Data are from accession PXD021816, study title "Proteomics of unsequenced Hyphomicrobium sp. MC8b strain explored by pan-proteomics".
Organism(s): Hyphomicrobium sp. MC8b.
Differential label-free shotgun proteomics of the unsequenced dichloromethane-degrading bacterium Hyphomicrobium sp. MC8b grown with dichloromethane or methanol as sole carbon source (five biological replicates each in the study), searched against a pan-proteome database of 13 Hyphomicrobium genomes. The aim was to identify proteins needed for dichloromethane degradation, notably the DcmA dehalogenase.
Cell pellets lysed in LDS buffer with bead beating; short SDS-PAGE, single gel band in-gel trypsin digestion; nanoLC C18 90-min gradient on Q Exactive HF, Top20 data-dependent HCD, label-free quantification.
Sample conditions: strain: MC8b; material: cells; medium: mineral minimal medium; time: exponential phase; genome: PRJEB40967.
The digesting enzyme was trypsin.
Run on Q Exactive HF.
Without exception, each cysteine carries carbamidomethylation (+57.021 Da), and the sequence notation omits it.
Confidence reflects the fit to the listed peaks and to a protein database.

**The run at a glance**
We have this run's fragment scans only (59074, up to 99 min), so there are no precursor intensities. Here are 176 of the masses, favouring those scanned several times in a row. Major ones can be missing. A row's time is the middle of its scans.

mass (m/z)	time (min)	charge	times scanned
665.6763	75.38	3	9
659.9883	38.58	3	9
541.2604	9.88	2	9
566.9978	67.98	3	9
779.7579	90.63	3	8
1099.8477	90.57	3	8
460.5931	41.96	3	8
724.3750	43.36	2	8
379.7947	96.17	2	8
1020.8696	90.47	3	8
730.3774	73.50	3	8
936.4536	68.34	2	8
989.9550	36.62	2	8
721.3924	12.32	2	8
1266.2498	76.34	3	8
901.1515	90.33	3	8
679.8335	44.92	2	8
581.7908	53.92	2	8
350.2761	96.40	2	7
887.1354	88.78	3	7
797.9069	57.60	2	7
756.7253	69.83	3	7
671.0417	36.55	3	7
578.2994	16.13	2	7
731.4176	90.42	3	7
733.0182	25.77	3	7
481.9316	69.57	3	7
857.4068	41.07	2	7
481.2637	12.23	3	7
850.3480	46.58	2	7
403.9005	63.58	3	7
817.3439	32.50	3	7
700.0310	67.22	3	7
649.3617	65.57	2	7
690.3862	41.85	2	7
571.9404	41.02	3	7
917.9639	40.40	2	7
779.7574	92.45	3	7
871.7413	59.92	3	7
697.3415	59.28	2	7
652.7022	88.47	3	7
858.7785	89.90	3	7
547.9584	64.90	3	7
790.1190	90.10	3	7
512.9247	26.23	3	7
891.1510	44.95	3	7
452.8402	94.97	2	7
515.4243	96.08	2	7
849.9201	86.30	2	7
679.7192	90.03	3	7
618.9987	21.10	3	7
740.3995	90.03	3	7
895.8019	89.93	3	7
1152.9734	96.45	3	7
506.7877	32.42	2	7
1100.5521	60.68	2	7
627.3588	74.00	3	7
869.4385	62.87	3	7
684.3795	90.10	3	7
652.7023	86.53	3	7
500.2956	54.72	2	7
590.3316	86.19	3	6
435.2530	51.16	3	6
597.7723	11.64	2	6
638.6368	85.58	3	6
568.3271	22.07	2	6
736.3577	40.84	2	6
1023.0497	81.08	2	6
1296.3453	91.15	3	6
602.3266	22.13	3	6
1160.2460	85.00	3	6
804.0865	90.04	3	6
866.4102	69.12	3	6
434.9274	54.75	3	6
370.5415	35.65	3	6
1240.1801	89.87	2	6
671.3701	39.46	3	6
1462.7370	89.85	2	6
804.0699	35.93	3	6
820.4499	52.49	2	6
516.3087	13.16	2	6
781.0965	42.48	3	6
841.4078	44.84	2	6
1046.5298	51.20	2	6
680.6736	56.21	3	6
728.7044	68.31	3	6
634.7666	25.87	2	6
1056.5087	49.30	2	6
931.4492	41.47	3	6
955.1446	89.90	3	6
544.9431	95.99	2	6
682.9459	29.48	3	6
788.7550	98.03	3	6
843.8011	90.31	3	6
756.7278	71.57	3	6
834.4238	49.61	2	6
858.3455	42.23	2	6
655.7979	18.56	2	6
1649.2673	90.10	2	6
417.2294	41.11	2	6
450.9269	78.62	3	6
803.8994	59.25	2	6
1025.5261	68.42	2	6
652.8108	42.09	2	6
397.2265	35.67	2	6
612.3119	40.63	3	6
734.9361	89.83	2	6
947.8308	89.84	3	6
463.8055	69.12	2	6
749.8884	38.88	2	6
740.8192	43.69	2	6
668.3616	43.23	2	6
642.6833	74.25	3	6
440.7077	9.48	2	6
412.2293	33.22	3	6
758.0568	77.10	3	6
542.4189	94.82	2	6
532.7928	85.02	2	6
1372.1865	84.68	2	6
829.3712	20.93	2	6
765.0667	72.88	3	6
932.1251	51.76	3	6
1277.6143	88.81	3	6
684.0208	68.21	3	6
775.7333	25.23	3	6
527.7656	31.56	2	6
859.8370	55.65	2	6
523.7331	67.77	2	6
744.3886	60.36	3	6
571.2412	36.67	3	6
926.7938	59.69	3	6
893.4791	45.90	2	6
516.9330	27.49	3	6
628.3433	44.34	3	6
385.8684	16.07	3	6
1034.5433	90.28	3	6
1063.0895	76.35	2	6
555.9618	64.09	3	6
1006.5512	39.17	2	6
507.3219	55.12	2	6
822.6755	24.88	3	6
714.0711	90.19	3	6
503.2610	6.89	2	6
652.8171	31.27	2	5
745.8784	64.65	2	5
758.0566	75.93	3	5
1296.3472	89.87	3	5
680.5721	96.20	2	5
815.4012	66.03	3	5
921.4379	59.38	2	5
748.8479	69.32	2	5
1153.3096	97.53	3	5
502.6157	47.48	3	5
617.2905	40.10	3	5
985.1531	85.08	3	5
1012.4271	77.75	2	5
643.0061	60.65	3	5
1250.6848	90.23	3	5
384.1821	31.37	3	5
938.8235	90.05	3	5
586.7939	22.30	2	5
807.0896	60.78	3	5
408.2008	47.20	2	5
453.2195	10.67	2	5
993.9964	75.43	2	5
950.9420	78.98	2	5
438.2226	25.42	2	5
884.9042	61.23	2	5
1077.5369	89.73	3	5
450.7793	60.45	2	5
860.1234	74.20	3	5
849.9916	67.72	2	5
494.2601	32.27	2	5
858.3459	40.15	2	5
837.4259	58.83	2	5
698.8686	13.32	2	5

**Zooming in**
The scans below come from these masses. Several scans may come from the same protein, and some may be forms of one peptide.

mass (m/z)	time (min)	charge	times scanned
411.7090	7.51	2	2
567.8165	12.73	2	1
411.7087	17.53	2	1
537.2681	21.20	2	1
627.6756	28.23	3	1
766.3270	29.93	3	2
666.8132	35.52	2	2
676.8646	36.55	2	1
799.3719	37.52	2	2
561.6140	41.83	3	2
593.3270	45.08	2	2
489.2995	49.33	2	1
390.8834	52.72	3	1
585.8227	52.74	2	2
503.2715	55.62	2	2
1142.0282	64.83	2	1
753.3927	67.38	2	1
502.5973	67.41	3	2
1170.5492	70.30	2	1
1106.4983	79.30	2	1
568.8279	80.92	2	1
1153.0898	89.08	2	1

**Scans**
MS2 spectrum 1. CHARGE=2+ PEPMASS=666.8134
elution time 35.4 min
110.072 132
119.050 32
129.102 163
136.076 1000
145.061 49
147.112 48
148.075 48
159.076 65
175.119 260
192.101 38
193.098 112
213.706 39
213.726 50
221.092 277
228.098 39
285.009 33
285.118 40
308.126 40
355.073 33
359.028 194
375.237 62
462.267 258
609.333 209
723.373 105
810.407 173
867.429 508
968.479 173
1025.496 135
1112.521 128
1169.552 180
Call: YGSGTGSNFSSLR - 99%
From: Vitamin B12-dependent ribonucleotide reductase (SAMN04488557_1937, A0A1I7NFM8, Hyphomicrobium facile)
Peaks accounted for: imm(Y) 136.076 | internal GS 145.061 | internal GT 159.076 | y_1 175.119 | a_2 193.098 | b_2 221.092 | b_3 308.126 | y_3 375.237 | y_4 462.267 | y_5 609.333 | y_6 723.373 | y_7 810.407 | y_8 867.429 | y_9 968.479 | y_10 1025.496 | y_11 1112.521 | y_12 1169.552

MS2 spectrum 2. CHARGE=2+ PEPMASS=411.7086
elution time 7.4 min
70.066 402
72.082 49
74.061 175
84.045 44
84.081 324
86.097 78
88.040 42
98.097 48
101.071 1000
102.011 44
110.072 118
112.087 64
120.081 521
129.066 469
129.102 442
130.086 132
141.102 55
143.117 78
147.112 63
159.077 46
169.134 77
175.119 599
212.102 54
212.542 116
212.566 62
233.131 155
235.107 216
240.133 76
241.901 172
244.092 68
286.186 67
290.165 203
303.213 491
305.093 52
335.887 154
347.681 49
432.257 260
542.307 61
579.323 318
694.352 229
Call: GADFEKR - 98%
From: Heterodimeric methylmalonyl-CoA mutase small subunit (SAMN04488557_0729, A0A1I7MXZ7, Hyphomicrobium facile)
Peaks accounted for: imm(E-H2O) 84.045 | imm(K-NH3) 84.081 | imm(D) 88.040 | a_2 101.071 | imm(R-NH3) 112.087 | imm(F) 120.081 | b_2 129.066 | y_1 175.119 | b_3 244.092 | y_2-NH3 286.186 | y_4^2+ 290.165 | y_2 303.213 | y_5^2+ 347.681 | y_3 432.257 | y_4 579.323 | y_5 694.352

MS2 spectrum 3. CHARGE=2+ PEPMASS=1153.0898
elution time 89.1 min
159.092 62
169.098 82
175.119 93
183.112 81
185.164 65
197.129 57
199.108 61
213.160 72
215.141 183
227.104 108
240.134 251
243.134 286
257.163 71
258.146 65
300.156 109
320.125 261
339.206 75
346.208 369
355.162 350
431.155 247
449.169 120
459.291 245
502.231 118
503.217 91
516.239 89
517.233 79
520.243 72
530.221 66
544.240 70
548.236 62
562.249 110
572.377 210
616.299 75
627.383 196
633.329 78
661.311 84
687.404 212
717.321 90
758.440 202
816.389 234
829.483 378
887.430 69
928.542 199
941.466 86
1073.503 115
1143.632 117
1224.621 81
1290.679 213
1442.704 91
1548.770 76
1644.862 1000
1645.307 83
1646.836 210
Call: unknown

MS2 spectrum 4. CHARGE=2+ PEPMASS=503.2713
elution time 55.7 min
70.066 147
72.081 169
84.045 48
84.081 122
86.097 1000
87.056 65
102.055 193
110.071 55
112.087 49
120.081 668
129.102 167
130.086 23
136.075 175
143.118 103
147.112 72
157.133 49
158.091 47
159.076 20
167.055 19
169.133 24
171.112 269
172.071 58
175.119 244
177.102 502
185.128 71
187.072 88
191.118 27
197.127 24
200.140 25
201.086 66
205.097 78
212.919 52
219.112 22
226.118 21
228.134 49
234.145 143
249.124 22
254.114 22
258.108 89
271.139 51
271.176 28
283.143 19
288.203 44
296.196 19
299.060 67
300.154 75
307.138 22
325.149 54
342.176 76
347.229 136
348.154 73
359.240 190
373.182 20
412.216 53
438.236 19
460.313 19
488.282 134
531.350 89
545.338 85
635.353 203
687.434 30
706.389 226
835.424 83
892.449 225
Call: LGEAFEALR - 99%
From: Heterodimeric methylmalonyl-CoA mutase small subunit (SAMN04488557_0729, A0A1I7MXZ7, Hyphomicrobium facile)
Peaks accounted for: imm(E-H2O) 84.045 | imm(L/I) 86.097 | imm(E) 102.055 | imm(R-NH3) 112.087 | imm(F) 120.081 | a_2 143.118 | internal AL-CO 157.133 | y_1-NH3 158.091 | internal GE-CO 159.076 | b_2 171.112 | y_1 175.119 | internal AL 185.128 | internal GE 187.072 | internal AF-CO 191.118 | internal EA 201.086 | internal AF 219.112 | internal GEA 258.108 | y_2-NH3 271.176 | y_2 288.203 | b_3 300.154 | internal EAF 348.154 | y_3 359.240 | y_4 488.282 | y_5 635.353 | y_6 706.389 | y_7 835.424 | y_8 892.449

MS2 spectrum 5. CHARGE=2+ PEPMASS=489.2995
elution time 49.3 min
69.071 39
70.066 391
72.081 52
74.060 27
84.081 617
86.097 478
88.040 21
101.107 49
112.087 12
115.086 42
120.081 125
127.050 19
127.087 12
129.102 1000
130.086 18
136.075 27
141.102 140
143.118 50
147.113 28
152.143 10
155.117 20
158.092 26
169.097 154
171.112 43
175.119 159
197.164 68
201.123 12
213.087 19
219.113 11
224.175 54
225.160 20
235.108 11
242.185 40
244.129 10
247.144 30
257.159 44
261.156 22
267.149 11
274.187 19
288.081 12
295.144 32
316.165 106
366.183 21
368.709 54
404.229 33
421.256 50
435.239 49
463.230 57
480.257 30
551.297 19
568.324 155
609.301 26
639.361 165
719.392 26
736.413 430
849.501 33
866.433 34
Call: KLPAFFVR - 99%
From: Orotate phosphoribosyltransferase (pyrE, A0A1I7MV84, Hyphomicrobium facile)
Peaks accounted for: imm(P) 70.066 | imm(V) 72.081 | imm(K-NH3) 84.081 | imm(L/I) 86.097 | a_1 101.107 | imm(R-NH3) 112.087 | imm(F) 120.081 | internal PA-CO 141.102 | y_1-NH3 158.092 | internal PA 169.097 | y_1 175.119 | internal AF 219.113 | b_2-H2O 224.175 | b_2-NH3 225.160 | b_2 242.185 | internal FV 247.144 | y_2-NH3 257.159 | internal FF-CO 267.149 | y_2 274.187 | internal FF 295.144 | internal PAF 316.165 | internal AFF 366.183 | y_6^2+ 368.709 | y_3-NH3 404.229 | y_3 421.256 | y_4-NH3 551.297 | y_4 568.324 | y_5 639.361 | y_6-NH3 719.392 | y_6 736.413 | y_7 849.501

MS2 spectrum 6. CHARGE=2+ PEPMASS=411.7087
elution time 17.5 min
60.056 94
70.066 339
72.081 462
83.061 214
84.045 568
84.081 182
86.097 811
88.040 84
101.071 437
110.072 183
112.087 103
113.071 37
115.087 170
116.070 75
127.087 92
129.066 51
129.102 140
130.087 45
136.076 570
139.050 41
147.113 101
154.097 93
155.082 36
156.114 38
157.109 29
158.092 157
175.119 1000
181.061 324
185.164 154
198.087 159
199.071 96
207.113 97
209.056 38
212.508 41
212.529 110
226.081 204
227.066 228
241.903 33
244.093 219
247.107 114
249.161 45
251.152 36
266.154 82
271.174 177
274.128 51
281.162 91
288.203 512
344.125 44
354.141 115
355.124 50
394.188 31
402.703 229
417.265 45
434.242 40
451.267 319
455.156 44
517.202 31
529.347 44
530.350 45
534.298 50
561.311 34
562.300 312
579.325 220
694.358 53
The same precursor as scan 2, but 10 min later. The peaks in common include scan 2's b_2, b_3, y_1, y_4 and y_5.
Call: GADFEKR - 65%
From: Heterodimeric methylmalonyl-CoA mutase small subunit (SAMN04488557_0729, A0A1I7MXZ7, Hyphomicrobium facile), if the peptide is right
Peaks accounted for: imm(E-H2O) 84.045 | imm(K-NH3) 84.081 | imm(D) 88.040 | a_2 101.071 | imm(R-NH3) 112.087 | b_2 129.066 | y_1-H2O 157.109 | y_1-NH3 158.092 | y_1 175.119 | b_3-H2O 226.081 | b_3 244.093 | y_4-H2O^2+ 281.162 | p-H2O^2+ 402.703 | y_4-H2O 561.311 | y_4-NH3 562.300 | y_4 579.325 | y_5 694.358

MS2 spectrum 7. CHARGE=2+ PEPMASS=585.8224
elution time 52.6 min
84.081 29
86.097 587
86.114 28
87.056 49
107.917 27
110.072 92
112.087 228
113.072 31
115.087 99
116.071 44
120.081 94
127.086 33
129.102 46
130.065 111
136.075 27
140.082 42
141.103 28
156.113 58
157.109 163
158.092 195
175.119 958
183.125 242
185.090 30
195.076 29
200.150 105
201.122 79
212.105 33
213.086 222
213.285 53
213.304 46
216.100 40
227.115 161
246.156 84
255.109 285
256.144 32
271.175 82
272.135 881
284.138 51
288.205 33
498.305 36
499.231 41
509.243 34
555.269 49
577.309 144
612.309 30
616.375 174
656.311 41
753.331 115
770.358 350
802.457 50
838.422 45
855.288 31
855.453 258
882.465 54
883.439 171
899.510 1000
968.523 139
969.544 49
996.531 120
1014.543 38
Call: RDPWTNILR - 99%
From: Heterodimeric methylmalonyl-CoA mutase small subunit (SAMN04488557_0729, A0A1I7MXZ7, Hyphomicrobium facile)
Peaks accounted for: imm(L/I) 86.097 | imm(N) 87.056 | imm(R-NH3) 112.087 | y_1-H2O 157.109 | y_1-NH3 158.092 | y_1 175.119 | internal DP-CO 185.090 | internal DP 213.086 | internal TN 216.100 | b_2-NH3 255.109 | internal PW-CO 256.144 | y_2-NH3 271.175 | b_2 272.135 | internal PW 284.138 | y_2 288.205 | y_4-NH3 498.305 | internal PWTN 499.231 | b_4 555.269 | p-NH3^2+ 577.309 | y_5 616.375 | b_5 656.311 | b_6-NH3 753.331 | b_6 770.358 | y_6 802.457 | a_7 855.453 | b_7 883.439 | y_7 899.510 | b_8 996.531 | y_8 1014.543

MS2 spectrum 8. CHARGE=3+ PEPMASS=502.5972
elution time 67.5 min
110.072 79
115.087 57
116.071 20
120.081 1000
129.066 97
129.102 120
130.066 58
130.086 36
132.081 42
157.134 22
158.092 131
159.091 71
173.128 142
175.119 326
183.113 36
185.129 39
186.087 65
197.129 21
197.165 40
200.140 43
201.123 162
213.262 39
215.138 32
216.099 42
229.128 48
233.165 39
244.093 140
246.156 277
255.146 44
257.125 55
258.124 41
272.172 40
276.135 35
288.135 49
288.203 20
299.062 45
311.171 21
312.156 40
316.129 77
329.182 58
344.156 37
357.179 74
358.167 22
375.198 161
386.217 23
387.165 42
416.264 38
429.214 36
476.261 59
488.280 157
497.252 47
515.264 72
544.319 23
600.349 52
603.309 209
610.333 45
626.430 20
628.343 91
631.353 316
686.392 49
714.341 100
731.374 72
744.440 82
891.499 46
Call: KAWEIFQDIEAR - 99%
From: Heterodimeric methylmalonyl-CoA mutase small subunit (SAMN04488557_0729, A0A1I7MXZ7, Hyphomicrobium facile)
Peaks accounted for: imm(F) 120.081 | y_1-NH3 158.092 | imm(W) 159.091 | y_1 175.119 | b_2-NH3 183.113 | b_2 200.140 | internal QD-CO 216.099 | y_2-NH3 229.128 | internal QD 244.093 | y_2 246.156 | internal AW 258.124 | internal FQ 276.135 | internal WE-CO 288.135 | internal WE 316.129 | y_6-H2O^2+ 357.179 | y_3-NH3 358.167 | y_3 375.198 | b_3 386.217 | internal AWE 387.165 | internal WEI 429.214 | y_4 488.280 | b_4-H2O 497.252 | b_4 515.264 | a_5 600.349 | y_5 603.309 | b_5-H2O 610.333 | b_5 628.343 | y_6-NH3 714.341 | y_6 731.374

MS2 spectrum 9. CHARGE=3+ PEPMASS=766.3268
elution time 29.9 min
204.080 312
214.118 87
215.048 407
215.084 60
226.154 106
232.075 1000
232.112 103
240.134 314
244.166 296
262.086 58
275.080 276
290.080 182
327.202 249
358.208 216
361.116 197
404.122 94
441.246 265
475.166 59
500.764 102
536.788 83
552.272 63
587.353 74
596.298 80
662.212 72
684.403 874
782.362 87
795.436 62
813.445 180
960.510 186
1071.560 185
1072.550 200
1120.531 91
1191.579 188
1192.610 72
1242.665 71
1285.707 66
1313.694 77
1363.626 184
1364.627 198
Call: ACVNCEAEGDACFEPTKNPK - 99%
From: Vitamin B12-dependent ribonucleotide reductase (SAMN04488557_1937, A0A1I7NFM8, Hyphomicrobium facile)
Peaks accounted for: a_2 204.080 | internal VN 214.118 | y_2-H2O 226.154 | b_2 232.075 | y_2 244.166 | internal CE-CO 262.086 | internal NC 275.080 | internal CE 290.080 | internal PTK 327.202 | y_3 358.208 | internal CEA 361.116 | internal NCE 404.122 | internal PTKN 441.246 | y_5 587.353 | y_10^2+ 596.298 | y_6 684.403 | y_14^2+ 782.362 | y_7-H2O 795.436 | y_7 813.445 | y_8 960.510 | y_9 1120.531 | y_10 1191.579 | y_12 1363.626 | y_12 M+1 1364.627

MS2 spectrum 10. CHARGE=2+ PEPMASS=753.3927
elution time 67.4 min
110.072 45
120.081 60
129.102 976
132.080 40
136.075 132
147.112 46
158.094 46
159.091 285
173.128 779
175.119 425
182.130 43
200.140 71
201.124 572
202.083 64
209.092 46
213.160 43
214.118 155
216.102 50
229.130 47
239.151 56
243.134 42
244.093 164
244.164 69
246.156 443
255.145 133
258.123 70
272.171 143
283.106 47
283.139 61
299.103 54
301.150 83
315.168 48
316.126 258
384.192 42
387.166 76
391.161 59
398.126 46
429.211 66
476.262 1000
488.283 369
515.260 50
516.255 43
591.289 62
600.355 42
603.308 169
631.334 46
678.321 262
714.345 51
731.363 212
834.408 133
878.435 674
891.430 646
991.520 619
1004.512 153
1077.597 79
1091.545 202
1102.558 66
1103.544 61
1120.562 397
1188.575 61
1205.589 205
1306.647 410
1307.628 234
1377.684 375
The same neutral mass as scan 8, in a different charge state and at about the same time. The peaks in common include that scan's b_2, b_4, y_1, y_2, y_4, y_5 and y_6.
Call: KAWEIFQDIEAR - 99%
From: Heterodimeric methylmalonyl-CoA mutase small subunit (SAMN04488557_0729, A0A1I7MXZ7, Hyphomicrobium facile)
Peaks accounted for: imm(F) 120.081 | y_1-NH3 158.094 | imm(W) 159.091 | y_1 175.119 | b_2-H2O 182.130 | b_2 200.140 | y_2-NH3 229.130 | y_2 246.156 | internal AWE 387.166 | internal FQD 391.161 | internal WEI 429.211 | y_4 488.283 | b_4 515.260 | y_5 603.308 | y_6-NH3 714.345 | y_6 731.363 | y_7 878.435 | y_8 991.520 | y_9-H2O 1102.558 | y_9-NH3 1103.544 | y_9 1120.562 | y_10 1306.647 | y_11 1377.684

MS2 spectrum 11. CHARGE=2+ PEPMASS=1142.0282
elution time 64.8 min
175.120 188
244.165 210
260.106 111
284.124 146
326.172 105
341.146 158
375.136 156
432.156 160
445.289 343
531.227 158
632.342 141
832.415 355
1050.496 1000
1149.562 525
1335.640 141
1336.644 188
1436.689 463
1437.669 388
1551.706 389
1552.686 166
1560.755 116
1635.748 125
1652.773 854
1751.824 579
Call: no confident match

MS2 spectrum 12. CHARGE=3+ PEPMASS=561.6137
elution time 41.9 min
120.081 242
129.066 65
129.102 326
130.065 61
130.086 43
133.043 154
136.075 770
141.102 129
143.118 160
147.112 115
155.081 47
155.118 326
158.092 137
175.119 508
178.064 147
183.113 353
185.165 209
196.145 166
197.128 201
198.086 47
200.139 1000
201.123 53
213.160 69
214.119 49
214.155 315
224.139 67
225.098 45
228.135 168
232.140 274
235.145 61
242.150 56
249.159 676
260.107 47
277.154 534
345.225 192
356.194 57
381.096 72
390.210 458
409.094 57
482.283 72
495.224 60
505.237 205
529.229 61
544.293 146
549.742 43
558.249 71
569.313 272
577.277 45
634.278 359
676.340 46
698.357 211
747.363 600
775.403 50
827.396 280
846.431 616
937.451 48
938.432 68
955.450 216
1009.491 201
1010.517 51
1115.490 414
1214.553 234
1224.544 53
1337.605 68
Call: NIQIVCQEESHLGR - 99%
From: a variant or close relative of Heterodimeric methylmalonyl-CoA mutase small subunit (SAMN04488557_0729, A0A1I7MXZ7, Hyphomicrobium facile)
Peaks accounted for: imm(C(cam)) 133.043 | y_1-NH3 158.092 | y_1 175.119 | a_2 200.139 | b_2 228.135 | y_2 232.140 | y_3 345.225 | b_3 356.194 | y_4 482.283 | y_9-NH3^2+ 549.742 | y_9^2+ 558.249 | y_5 569.313 | y_6 698.357 | y_7 827.396 | y_8-H2O 937.451 | y_8-NH3 938.432 | y_8 955.450 | y_9 1115.490 | y_10 1214.553

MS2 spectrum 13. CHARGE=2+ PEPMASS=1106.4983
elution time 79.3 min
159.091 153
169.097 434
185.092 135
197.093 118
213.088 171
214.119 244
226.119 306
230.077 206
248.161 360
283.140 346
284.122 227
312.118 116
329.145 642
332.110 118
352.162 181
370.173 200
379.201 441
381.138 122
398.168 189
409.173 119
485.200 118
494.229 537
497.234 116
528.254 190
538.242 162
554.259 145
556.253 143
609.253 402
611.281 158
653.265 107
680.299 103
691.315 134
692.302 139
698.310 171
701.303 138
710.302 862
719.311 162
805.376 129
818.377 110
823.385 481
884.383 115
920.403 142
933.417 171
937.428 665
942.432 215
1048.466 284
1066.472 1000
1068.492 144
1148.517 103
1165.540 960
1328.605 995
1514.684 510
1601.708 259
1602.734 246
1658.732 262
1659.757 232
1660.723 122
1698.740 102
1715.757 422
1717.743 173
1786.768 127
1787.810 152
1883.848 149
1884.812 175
Call: unknown

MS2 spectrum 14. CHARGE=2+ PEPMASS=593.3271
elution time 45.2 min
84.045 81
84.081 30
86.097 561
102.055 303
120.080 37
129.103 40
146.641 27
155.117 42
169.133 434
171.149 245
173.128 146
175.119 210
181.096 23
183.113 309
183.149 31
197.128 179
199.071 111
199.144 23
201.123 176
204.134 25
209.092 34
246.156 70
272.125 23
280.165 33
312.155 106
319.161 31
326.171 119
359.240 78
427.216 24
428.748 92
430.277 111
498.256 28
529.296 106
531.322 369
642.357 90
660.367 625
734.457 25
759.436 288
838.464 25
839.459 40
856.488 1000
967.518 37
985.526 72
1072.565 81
Call: LSEPVETALAR - 99%
From: Heterodimeric methylmalonyl-CoA mutase small subunit (SAMN04488557_0729, A0A1I7MXZ7, Hyphomicrobium facile)
Peaks accounted for: imm(E-H2O) 84.045 | imm(L/I) 86.097 | imm(E) 102.055 | internal PV-CO 169.133 | a_2 173.128 | y_1 175.119 | b_2-H2O 183.113 | internal PV 197.128 | b_2 201.123 | y_2 246.156 | b_3-H2O 312.155 | internal EPV 326.171 | y_3 359.240 | b_4 427.216 | y_8^2+ 428.748 | y_4 430.277 | internal PVETA 498.256 | y_5 531.322 | y_6-H2O 642.357 | y_6 660.367 | y_7 759.436 | y_8-NH3 839.459 | y_8 856.488 | y_9-H2O 967.518 | y_9 985.526 | y_10 1072.565

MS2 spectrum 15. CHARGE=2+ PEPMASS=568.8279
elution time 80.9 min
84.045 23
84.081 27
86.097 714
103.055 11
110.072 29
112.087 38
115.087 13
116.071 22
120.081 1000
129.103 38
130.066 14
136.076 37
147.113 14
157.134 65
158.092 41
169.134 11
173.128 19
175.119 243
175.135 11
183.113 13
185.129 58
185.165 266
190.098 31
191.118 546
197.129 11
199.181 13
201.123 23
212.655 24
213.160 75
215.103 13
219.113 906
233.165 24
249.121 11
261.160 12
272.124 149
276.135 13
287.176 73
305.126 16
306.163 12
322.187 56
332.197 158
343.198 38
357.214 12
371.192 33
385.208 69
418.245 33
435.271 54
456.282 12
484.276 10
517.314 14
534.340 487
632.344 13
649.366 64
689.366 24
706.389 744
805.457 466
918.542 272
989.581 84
Call: FALVGDVIFR - 50% / FALVGDVLFR - 50%
These differ only by I and L, which have the same mass.
From: Glyoxylase, beta-lactamase superfamily II (SAMN04488557_0805, A0A1I7MYZ3, Hyphomicrobium facile)
Fragments explained for the leading candidate: imm(L/I) 86.097 | imm(R-NH3) 112.087 | imm(F) 120.081 | internal AL-CO 157.134 | y_1-NH3 158.092 | y_1 175.119 | internal AL 185.129 | internal LV-CO 185.165 | a_2 191.118 | internal LV 213.160 | internal DV 215.103 | b_2 219.113 | internal IF-CO 233.165 | internal IF 261.160 | internal VGD 272.124 | y_2 322.187 | b_3 332.197 | internal VGDV 371.192 | internal LVGD 385.208 | y_3-NH3 418.245 | y_3 435.271 | y_4-NH3 517.314 | y_4 534.340 | y_5-NH3 632.344 | y_5 649.366 | y_6-NH3 689.366 | y_6 706.389 | y_7 805.457 | y_8 918.542 | y_9 989.581

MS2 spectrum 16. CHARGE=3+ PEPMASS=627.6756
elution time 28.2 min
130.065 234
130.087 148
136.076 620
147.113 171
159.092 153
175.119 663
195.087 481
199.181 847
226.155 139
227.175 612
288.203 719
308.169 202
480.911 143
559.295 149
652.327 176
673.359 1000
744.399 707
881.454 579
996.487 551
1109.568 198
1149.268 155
Call: no confident match

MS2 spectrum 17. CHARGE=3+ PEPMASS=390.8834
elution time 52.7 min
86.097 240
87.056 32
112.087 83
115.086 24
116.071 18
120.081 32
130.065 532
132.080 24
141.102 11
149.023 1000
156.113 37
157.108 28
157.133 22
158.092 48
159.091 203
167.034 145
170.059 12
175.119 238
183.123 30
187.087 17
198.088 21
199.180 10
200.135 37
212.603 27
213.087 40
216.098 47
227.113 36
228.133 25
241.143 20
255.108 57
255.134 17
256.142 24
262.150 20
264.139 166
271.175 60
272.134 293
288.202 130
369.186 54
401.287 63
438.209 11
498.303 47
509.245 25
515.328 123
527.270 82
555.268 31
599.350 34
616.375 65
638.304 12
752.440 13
Same neutral mass as scan 7, in a different charge state and at about the same time. Recurring here: that scan's b_2, b_4, y_1, y_2 and y_5.
Call: RDPWTNILR - 99%
From: Heterodimeric methylmalonyl-CoA mutase small subunit (SAMN04488557_0729, A0A1I7MXZ7, Hyphomicrobium facile)
Peaks accounted for: imm(L/I) 86.097 | imm(N) 87.056 | imm(R-NH3) 112.087 | y_1-H2O 157.108 | y_1-NH3 158.092 | imm(W) 159.091 | y_1 175.119 | b_2-NH3 255.108 | y_2-NH3 271.175 | b_2 272.134 | y_2 288.202 | b_3 369.186 | y_3 401.287 | y_4-NH3 498.303 | y_4 515.328 | a_4 527.270 | b_4 555.268 | y_5-NH3 599.350 | y_5 616.375 | b_5-H2O 638.304

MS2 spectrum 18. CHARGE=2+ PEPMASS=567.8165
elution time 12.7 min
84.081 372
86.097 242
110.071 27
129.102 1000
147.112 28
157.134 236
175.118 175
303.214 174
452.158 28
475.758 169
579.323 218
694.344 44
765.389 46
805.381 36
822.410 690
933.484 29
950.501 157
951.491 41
Compared with scan 2, the neutral mass is about 312.22 Da heavier. Recurring here: that scan's y_1, y_2, y_4 and y_5.
Call: ALKGADFEKR - 99%
From: Heterodimeric methylmalonyl-CoA mutase small subunit (SAMN04488557_0729, A0A1I7MXZ7, Hyphomicrobium facile)
Peaks accounted for: imm(K-NH3) 84.081 | imm(L/I) 86.097 | a_2 157.134 | y_1 175.118 | y_2 303.214 | y_8^2+ 475.758 | y_4 579.323 | y_5 694.344 | y_6 765.389 | y_7-NH3 805.381 | y_7 822.410 | y_8-NH3 933.484 | y_8 950.501

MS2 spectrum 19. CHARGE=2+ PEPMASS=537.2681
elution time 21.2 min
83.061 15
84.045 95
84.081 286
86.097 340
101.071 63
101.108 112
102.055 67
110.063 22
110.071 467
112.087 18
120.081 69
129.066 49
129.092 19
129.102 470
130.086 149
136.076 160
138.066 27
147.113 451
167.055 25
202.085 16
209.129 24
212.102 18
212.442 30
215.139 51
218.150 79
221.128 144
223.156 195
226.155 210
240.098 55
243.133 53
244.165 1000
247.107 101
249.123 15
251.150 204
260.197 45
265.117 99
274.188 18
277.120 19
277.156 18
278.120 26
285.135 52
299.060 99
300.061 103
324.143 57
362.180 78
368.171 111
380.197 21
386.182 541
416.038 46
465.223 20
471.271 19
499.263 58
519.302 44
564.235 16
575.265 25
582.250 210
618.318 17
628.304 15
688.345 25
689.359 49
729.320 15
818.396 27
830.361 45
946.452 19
Call: TFHIESDPK - 99%
From: Heterodimeric methylmalonyl-CoA mutase small subunit (SAMN04488557_0729, A0A1I7MXZ7, Hyphomicrobium facile)
Peaks accounted for: imm(E-H2O) 84.045 | imm(K-NH3) 84.081 | imm(L/I) 86.097 | imm(K) 101.108 | imm(E) 102.055 | imm(H) 110.071 | imm(F) 120.081 | y_1-H2O 129.102 | y_1-NH3 130.086 | y_1 147.113 | internal IE-CO 215.139 | a_2 221.128 | internal HI-CO 223.156 | y_2-H2O 226.155 | internal IE 243.133 | y_2 244.165 | b_2 249.123 | internal HI 251.150 | internal FH 285.135 | b_3-H2O 368.171 | b_3 386.182 | a_4 471.271 | b_4 499.263 | y_5 575.265 | b_5 628.304 | y_6 688.345 | b_7 830.361

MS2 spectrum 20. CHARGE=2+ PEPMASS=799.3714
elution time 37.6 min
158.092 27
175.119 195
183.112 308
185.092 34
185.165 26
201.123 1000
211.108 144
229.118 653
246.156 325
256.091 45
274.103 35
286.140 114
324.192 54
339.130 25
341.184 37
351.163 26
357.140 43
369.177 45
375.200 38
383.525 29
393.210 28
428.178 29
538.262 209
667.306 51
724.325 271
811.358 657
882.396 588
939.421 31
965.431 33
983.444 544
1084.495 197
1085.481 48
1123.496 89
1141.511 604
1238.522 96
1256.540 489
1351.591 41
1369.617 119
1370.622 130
Call: EVLDGTTASGEYEAR - 99%
Peaks accounted for: y_1-NH3 158.092 | y_1 175.119 | a_2 201.123 | b_2-H2O 211.108 | b_2 229.118 | y_2 246.156 | internal DGT-H2O 256.091 | internal DGT 274.103 | internal LDG 286.140 | b_3-H2O 324.192 | y_3 375.200 | y_4 538.262 | y_5 667.306 | y_6 724.325 | y_7 811.358 | y_8 882.396 | y_9-H2O 965.431 | y_9 983.444 | y_10 1084.495 | y_11-H2O 1123.496 | y_11 1141.511 | y_12-H2O 1238.522 | y_12 1256.540 | y_13 1369.617 | y_13 M+1 1370.622

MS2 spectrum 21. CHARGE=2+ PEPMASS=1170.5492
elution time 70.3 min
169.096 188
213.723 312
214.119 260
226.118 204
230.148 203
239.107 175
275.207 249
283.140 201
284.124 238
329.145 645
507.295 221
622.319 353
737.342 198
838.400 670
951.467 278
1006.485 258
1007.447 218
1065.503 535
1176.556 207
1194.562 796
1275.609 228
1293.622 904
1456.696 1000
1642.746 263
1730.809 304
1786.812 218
Call: not identified

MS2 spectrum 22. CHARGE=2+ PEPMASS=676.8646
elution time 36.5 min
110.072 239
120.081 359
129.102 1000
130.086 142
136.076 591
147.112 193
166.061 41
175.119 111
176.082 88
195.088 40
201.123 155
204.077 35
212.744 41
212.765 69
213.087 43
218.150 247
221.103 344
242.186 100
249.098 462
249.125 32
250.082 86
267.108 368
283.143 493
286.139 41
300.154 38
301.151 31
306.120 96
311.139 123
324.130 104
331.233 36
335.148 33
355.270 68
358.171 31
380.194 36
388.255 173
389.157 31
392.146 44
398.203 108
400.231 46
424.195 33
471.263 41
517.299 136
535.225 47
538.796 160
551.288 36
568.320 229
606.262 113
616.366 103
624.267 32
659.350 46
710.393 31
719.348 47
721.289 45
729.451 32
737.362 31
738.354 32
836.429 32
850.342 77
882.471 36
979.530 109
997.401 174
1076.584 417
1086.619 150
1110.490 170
Call: EHGTQALVEGLAK - 99%
From: Orotate phosphoribosyltransferase (pyrE, A0A1I7MV84, Hyphomicrobium facile)
Peaks accounted for: imm(H) 110.072 | y_1-H2O 129.102 | y_1-NH3 130.086 | y_1 147.112 | y_2-NH3 201.123 | y_2 218.150 | b_2-H2O 249.098 | b_2 267.108 | internal VEG 286.139 | internal EGL 300.154 | internal TQA 301.151 | b_3-H2O 306.120 | b_3 324.130 | y_3 331.233 | internal GTQA 358.171 | y_4 388.255 | internal HGTQ 424.195 | y_5 517.299 | b_5-H2O 535.225 | b_6-H2O 606.262 | y_6 616.366 | b_6 624.267 | b_7-H2O 719.348 | y_7 729.451 | b_7 737.362 | b_8 836.429 | y_11 1086.619

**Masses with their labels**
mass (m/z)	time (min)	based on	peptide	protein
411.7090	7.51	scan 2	GADFEKR	Heterodimeric methylmalonyl-CoA mutase small subunit (A0A1I7MXZ7)
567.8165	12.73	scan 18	ALKGADFEKR	Heterodimeric methylmalonyl-CoA mutase small subunit (A0A1I7MXZ7)
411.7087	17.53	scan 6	GADFEKR (uncertain)	Heterodimeric methylmalonyl-CoA mutase small subunit (A0A1I7MXZ7), if the peptide is right
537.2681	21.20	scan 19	TFHIESDPK	Heterodimeric methylmalonyl-CoA mutase small subunit (A0A1I7MXZ7)
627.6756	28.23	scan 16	unknown	-
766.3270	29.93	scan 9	ACVNCEAEGDACFEPTKNPK	Vitamin B12-dependent ribonucleotide reductase (A0A1I7NFM8)
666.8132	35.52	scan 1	YGSGTGSNFSSLR	Vitamin B12-dependent ribonucleotide reductase (A0A1I7NFM8)
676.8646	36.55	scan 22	EHGTQALVEGLAK	pyrE
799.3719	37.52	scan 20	EVLDGTTASGEYEAR	-
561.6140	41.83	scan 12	NIQIVCQEESHLGR	a variant or close relative of Heterodimeric methylmalonyl-CoA mutase small subunit (A0A1I7MXZ7)
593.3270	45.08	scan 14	LSEPVETALAR	Heterodimeric methylmalonyl-CoA mutase small subunit (A0A1I7MXZ7)
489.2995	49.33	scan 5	KLPAFFVR	pyrE
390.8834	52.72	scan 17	RDPWTNILR	Heterodimeric methylmalonyl-CoA mutase small subunit (A0A1I7MXZ7)
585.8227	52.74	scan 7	RDPWTNILR	Heterodimeric methylmalonyl-CoA mutase small subunit (A0A1I7MXZ7)
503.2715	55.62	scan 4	LGEAFEALR	Heterodimeric methylmalonyl-CoA mutase small subunit (A0A1I7MXZ7)
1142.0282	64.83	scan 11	unknown	-
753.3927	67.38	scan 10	KAWEIFQDIEAR	Heterodimeric methylmalonyl-CoA mutase small subunit (A0A1I7MXZ7)
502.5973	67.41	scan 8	KAWEIFQDIEAR	Heterodimeric methylmalonyl-CoA mutase small subunit (A0A1I7MXZ7)
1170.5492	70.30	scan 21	unknown	-
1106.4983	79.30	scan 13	unknown	-
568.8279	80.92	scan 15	FALVGDVIFR (I or L uncertain)	Glyoxylase, beta-lactamase superfamily II (A0A1I7MYZ3)
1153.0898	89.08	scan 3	unknown	-

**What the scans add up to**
- Scans 1 and 9: 2 peptides of Vitamin B12-dependent ribonucleotide reductase (SAMN04488557_1937, A0A1I7NFM8, Hyphomicrobium facile). These scans cover residues 227-239 and 324-343 of its 1253 residues.
- Scans 2, 4, 7, 8, 10, 12, 14, 17, 18 and 19: 8 peptides of Heterodimeric methylmalonyl-CoA mutase small subunit (SAMN04488557_0729, A0A1I7MXZ7, Hyphomicrobium facile) or of its close relatives. Scan 6 may belong here too.
- Scans 5 and 22: 2 peptides of Orotate phosphoribosyltransferase (pyrE, A0A1I7MV84, Hyphomicrobium facile). These scans cover residues 97-104 and 109-121 of its 192 residues.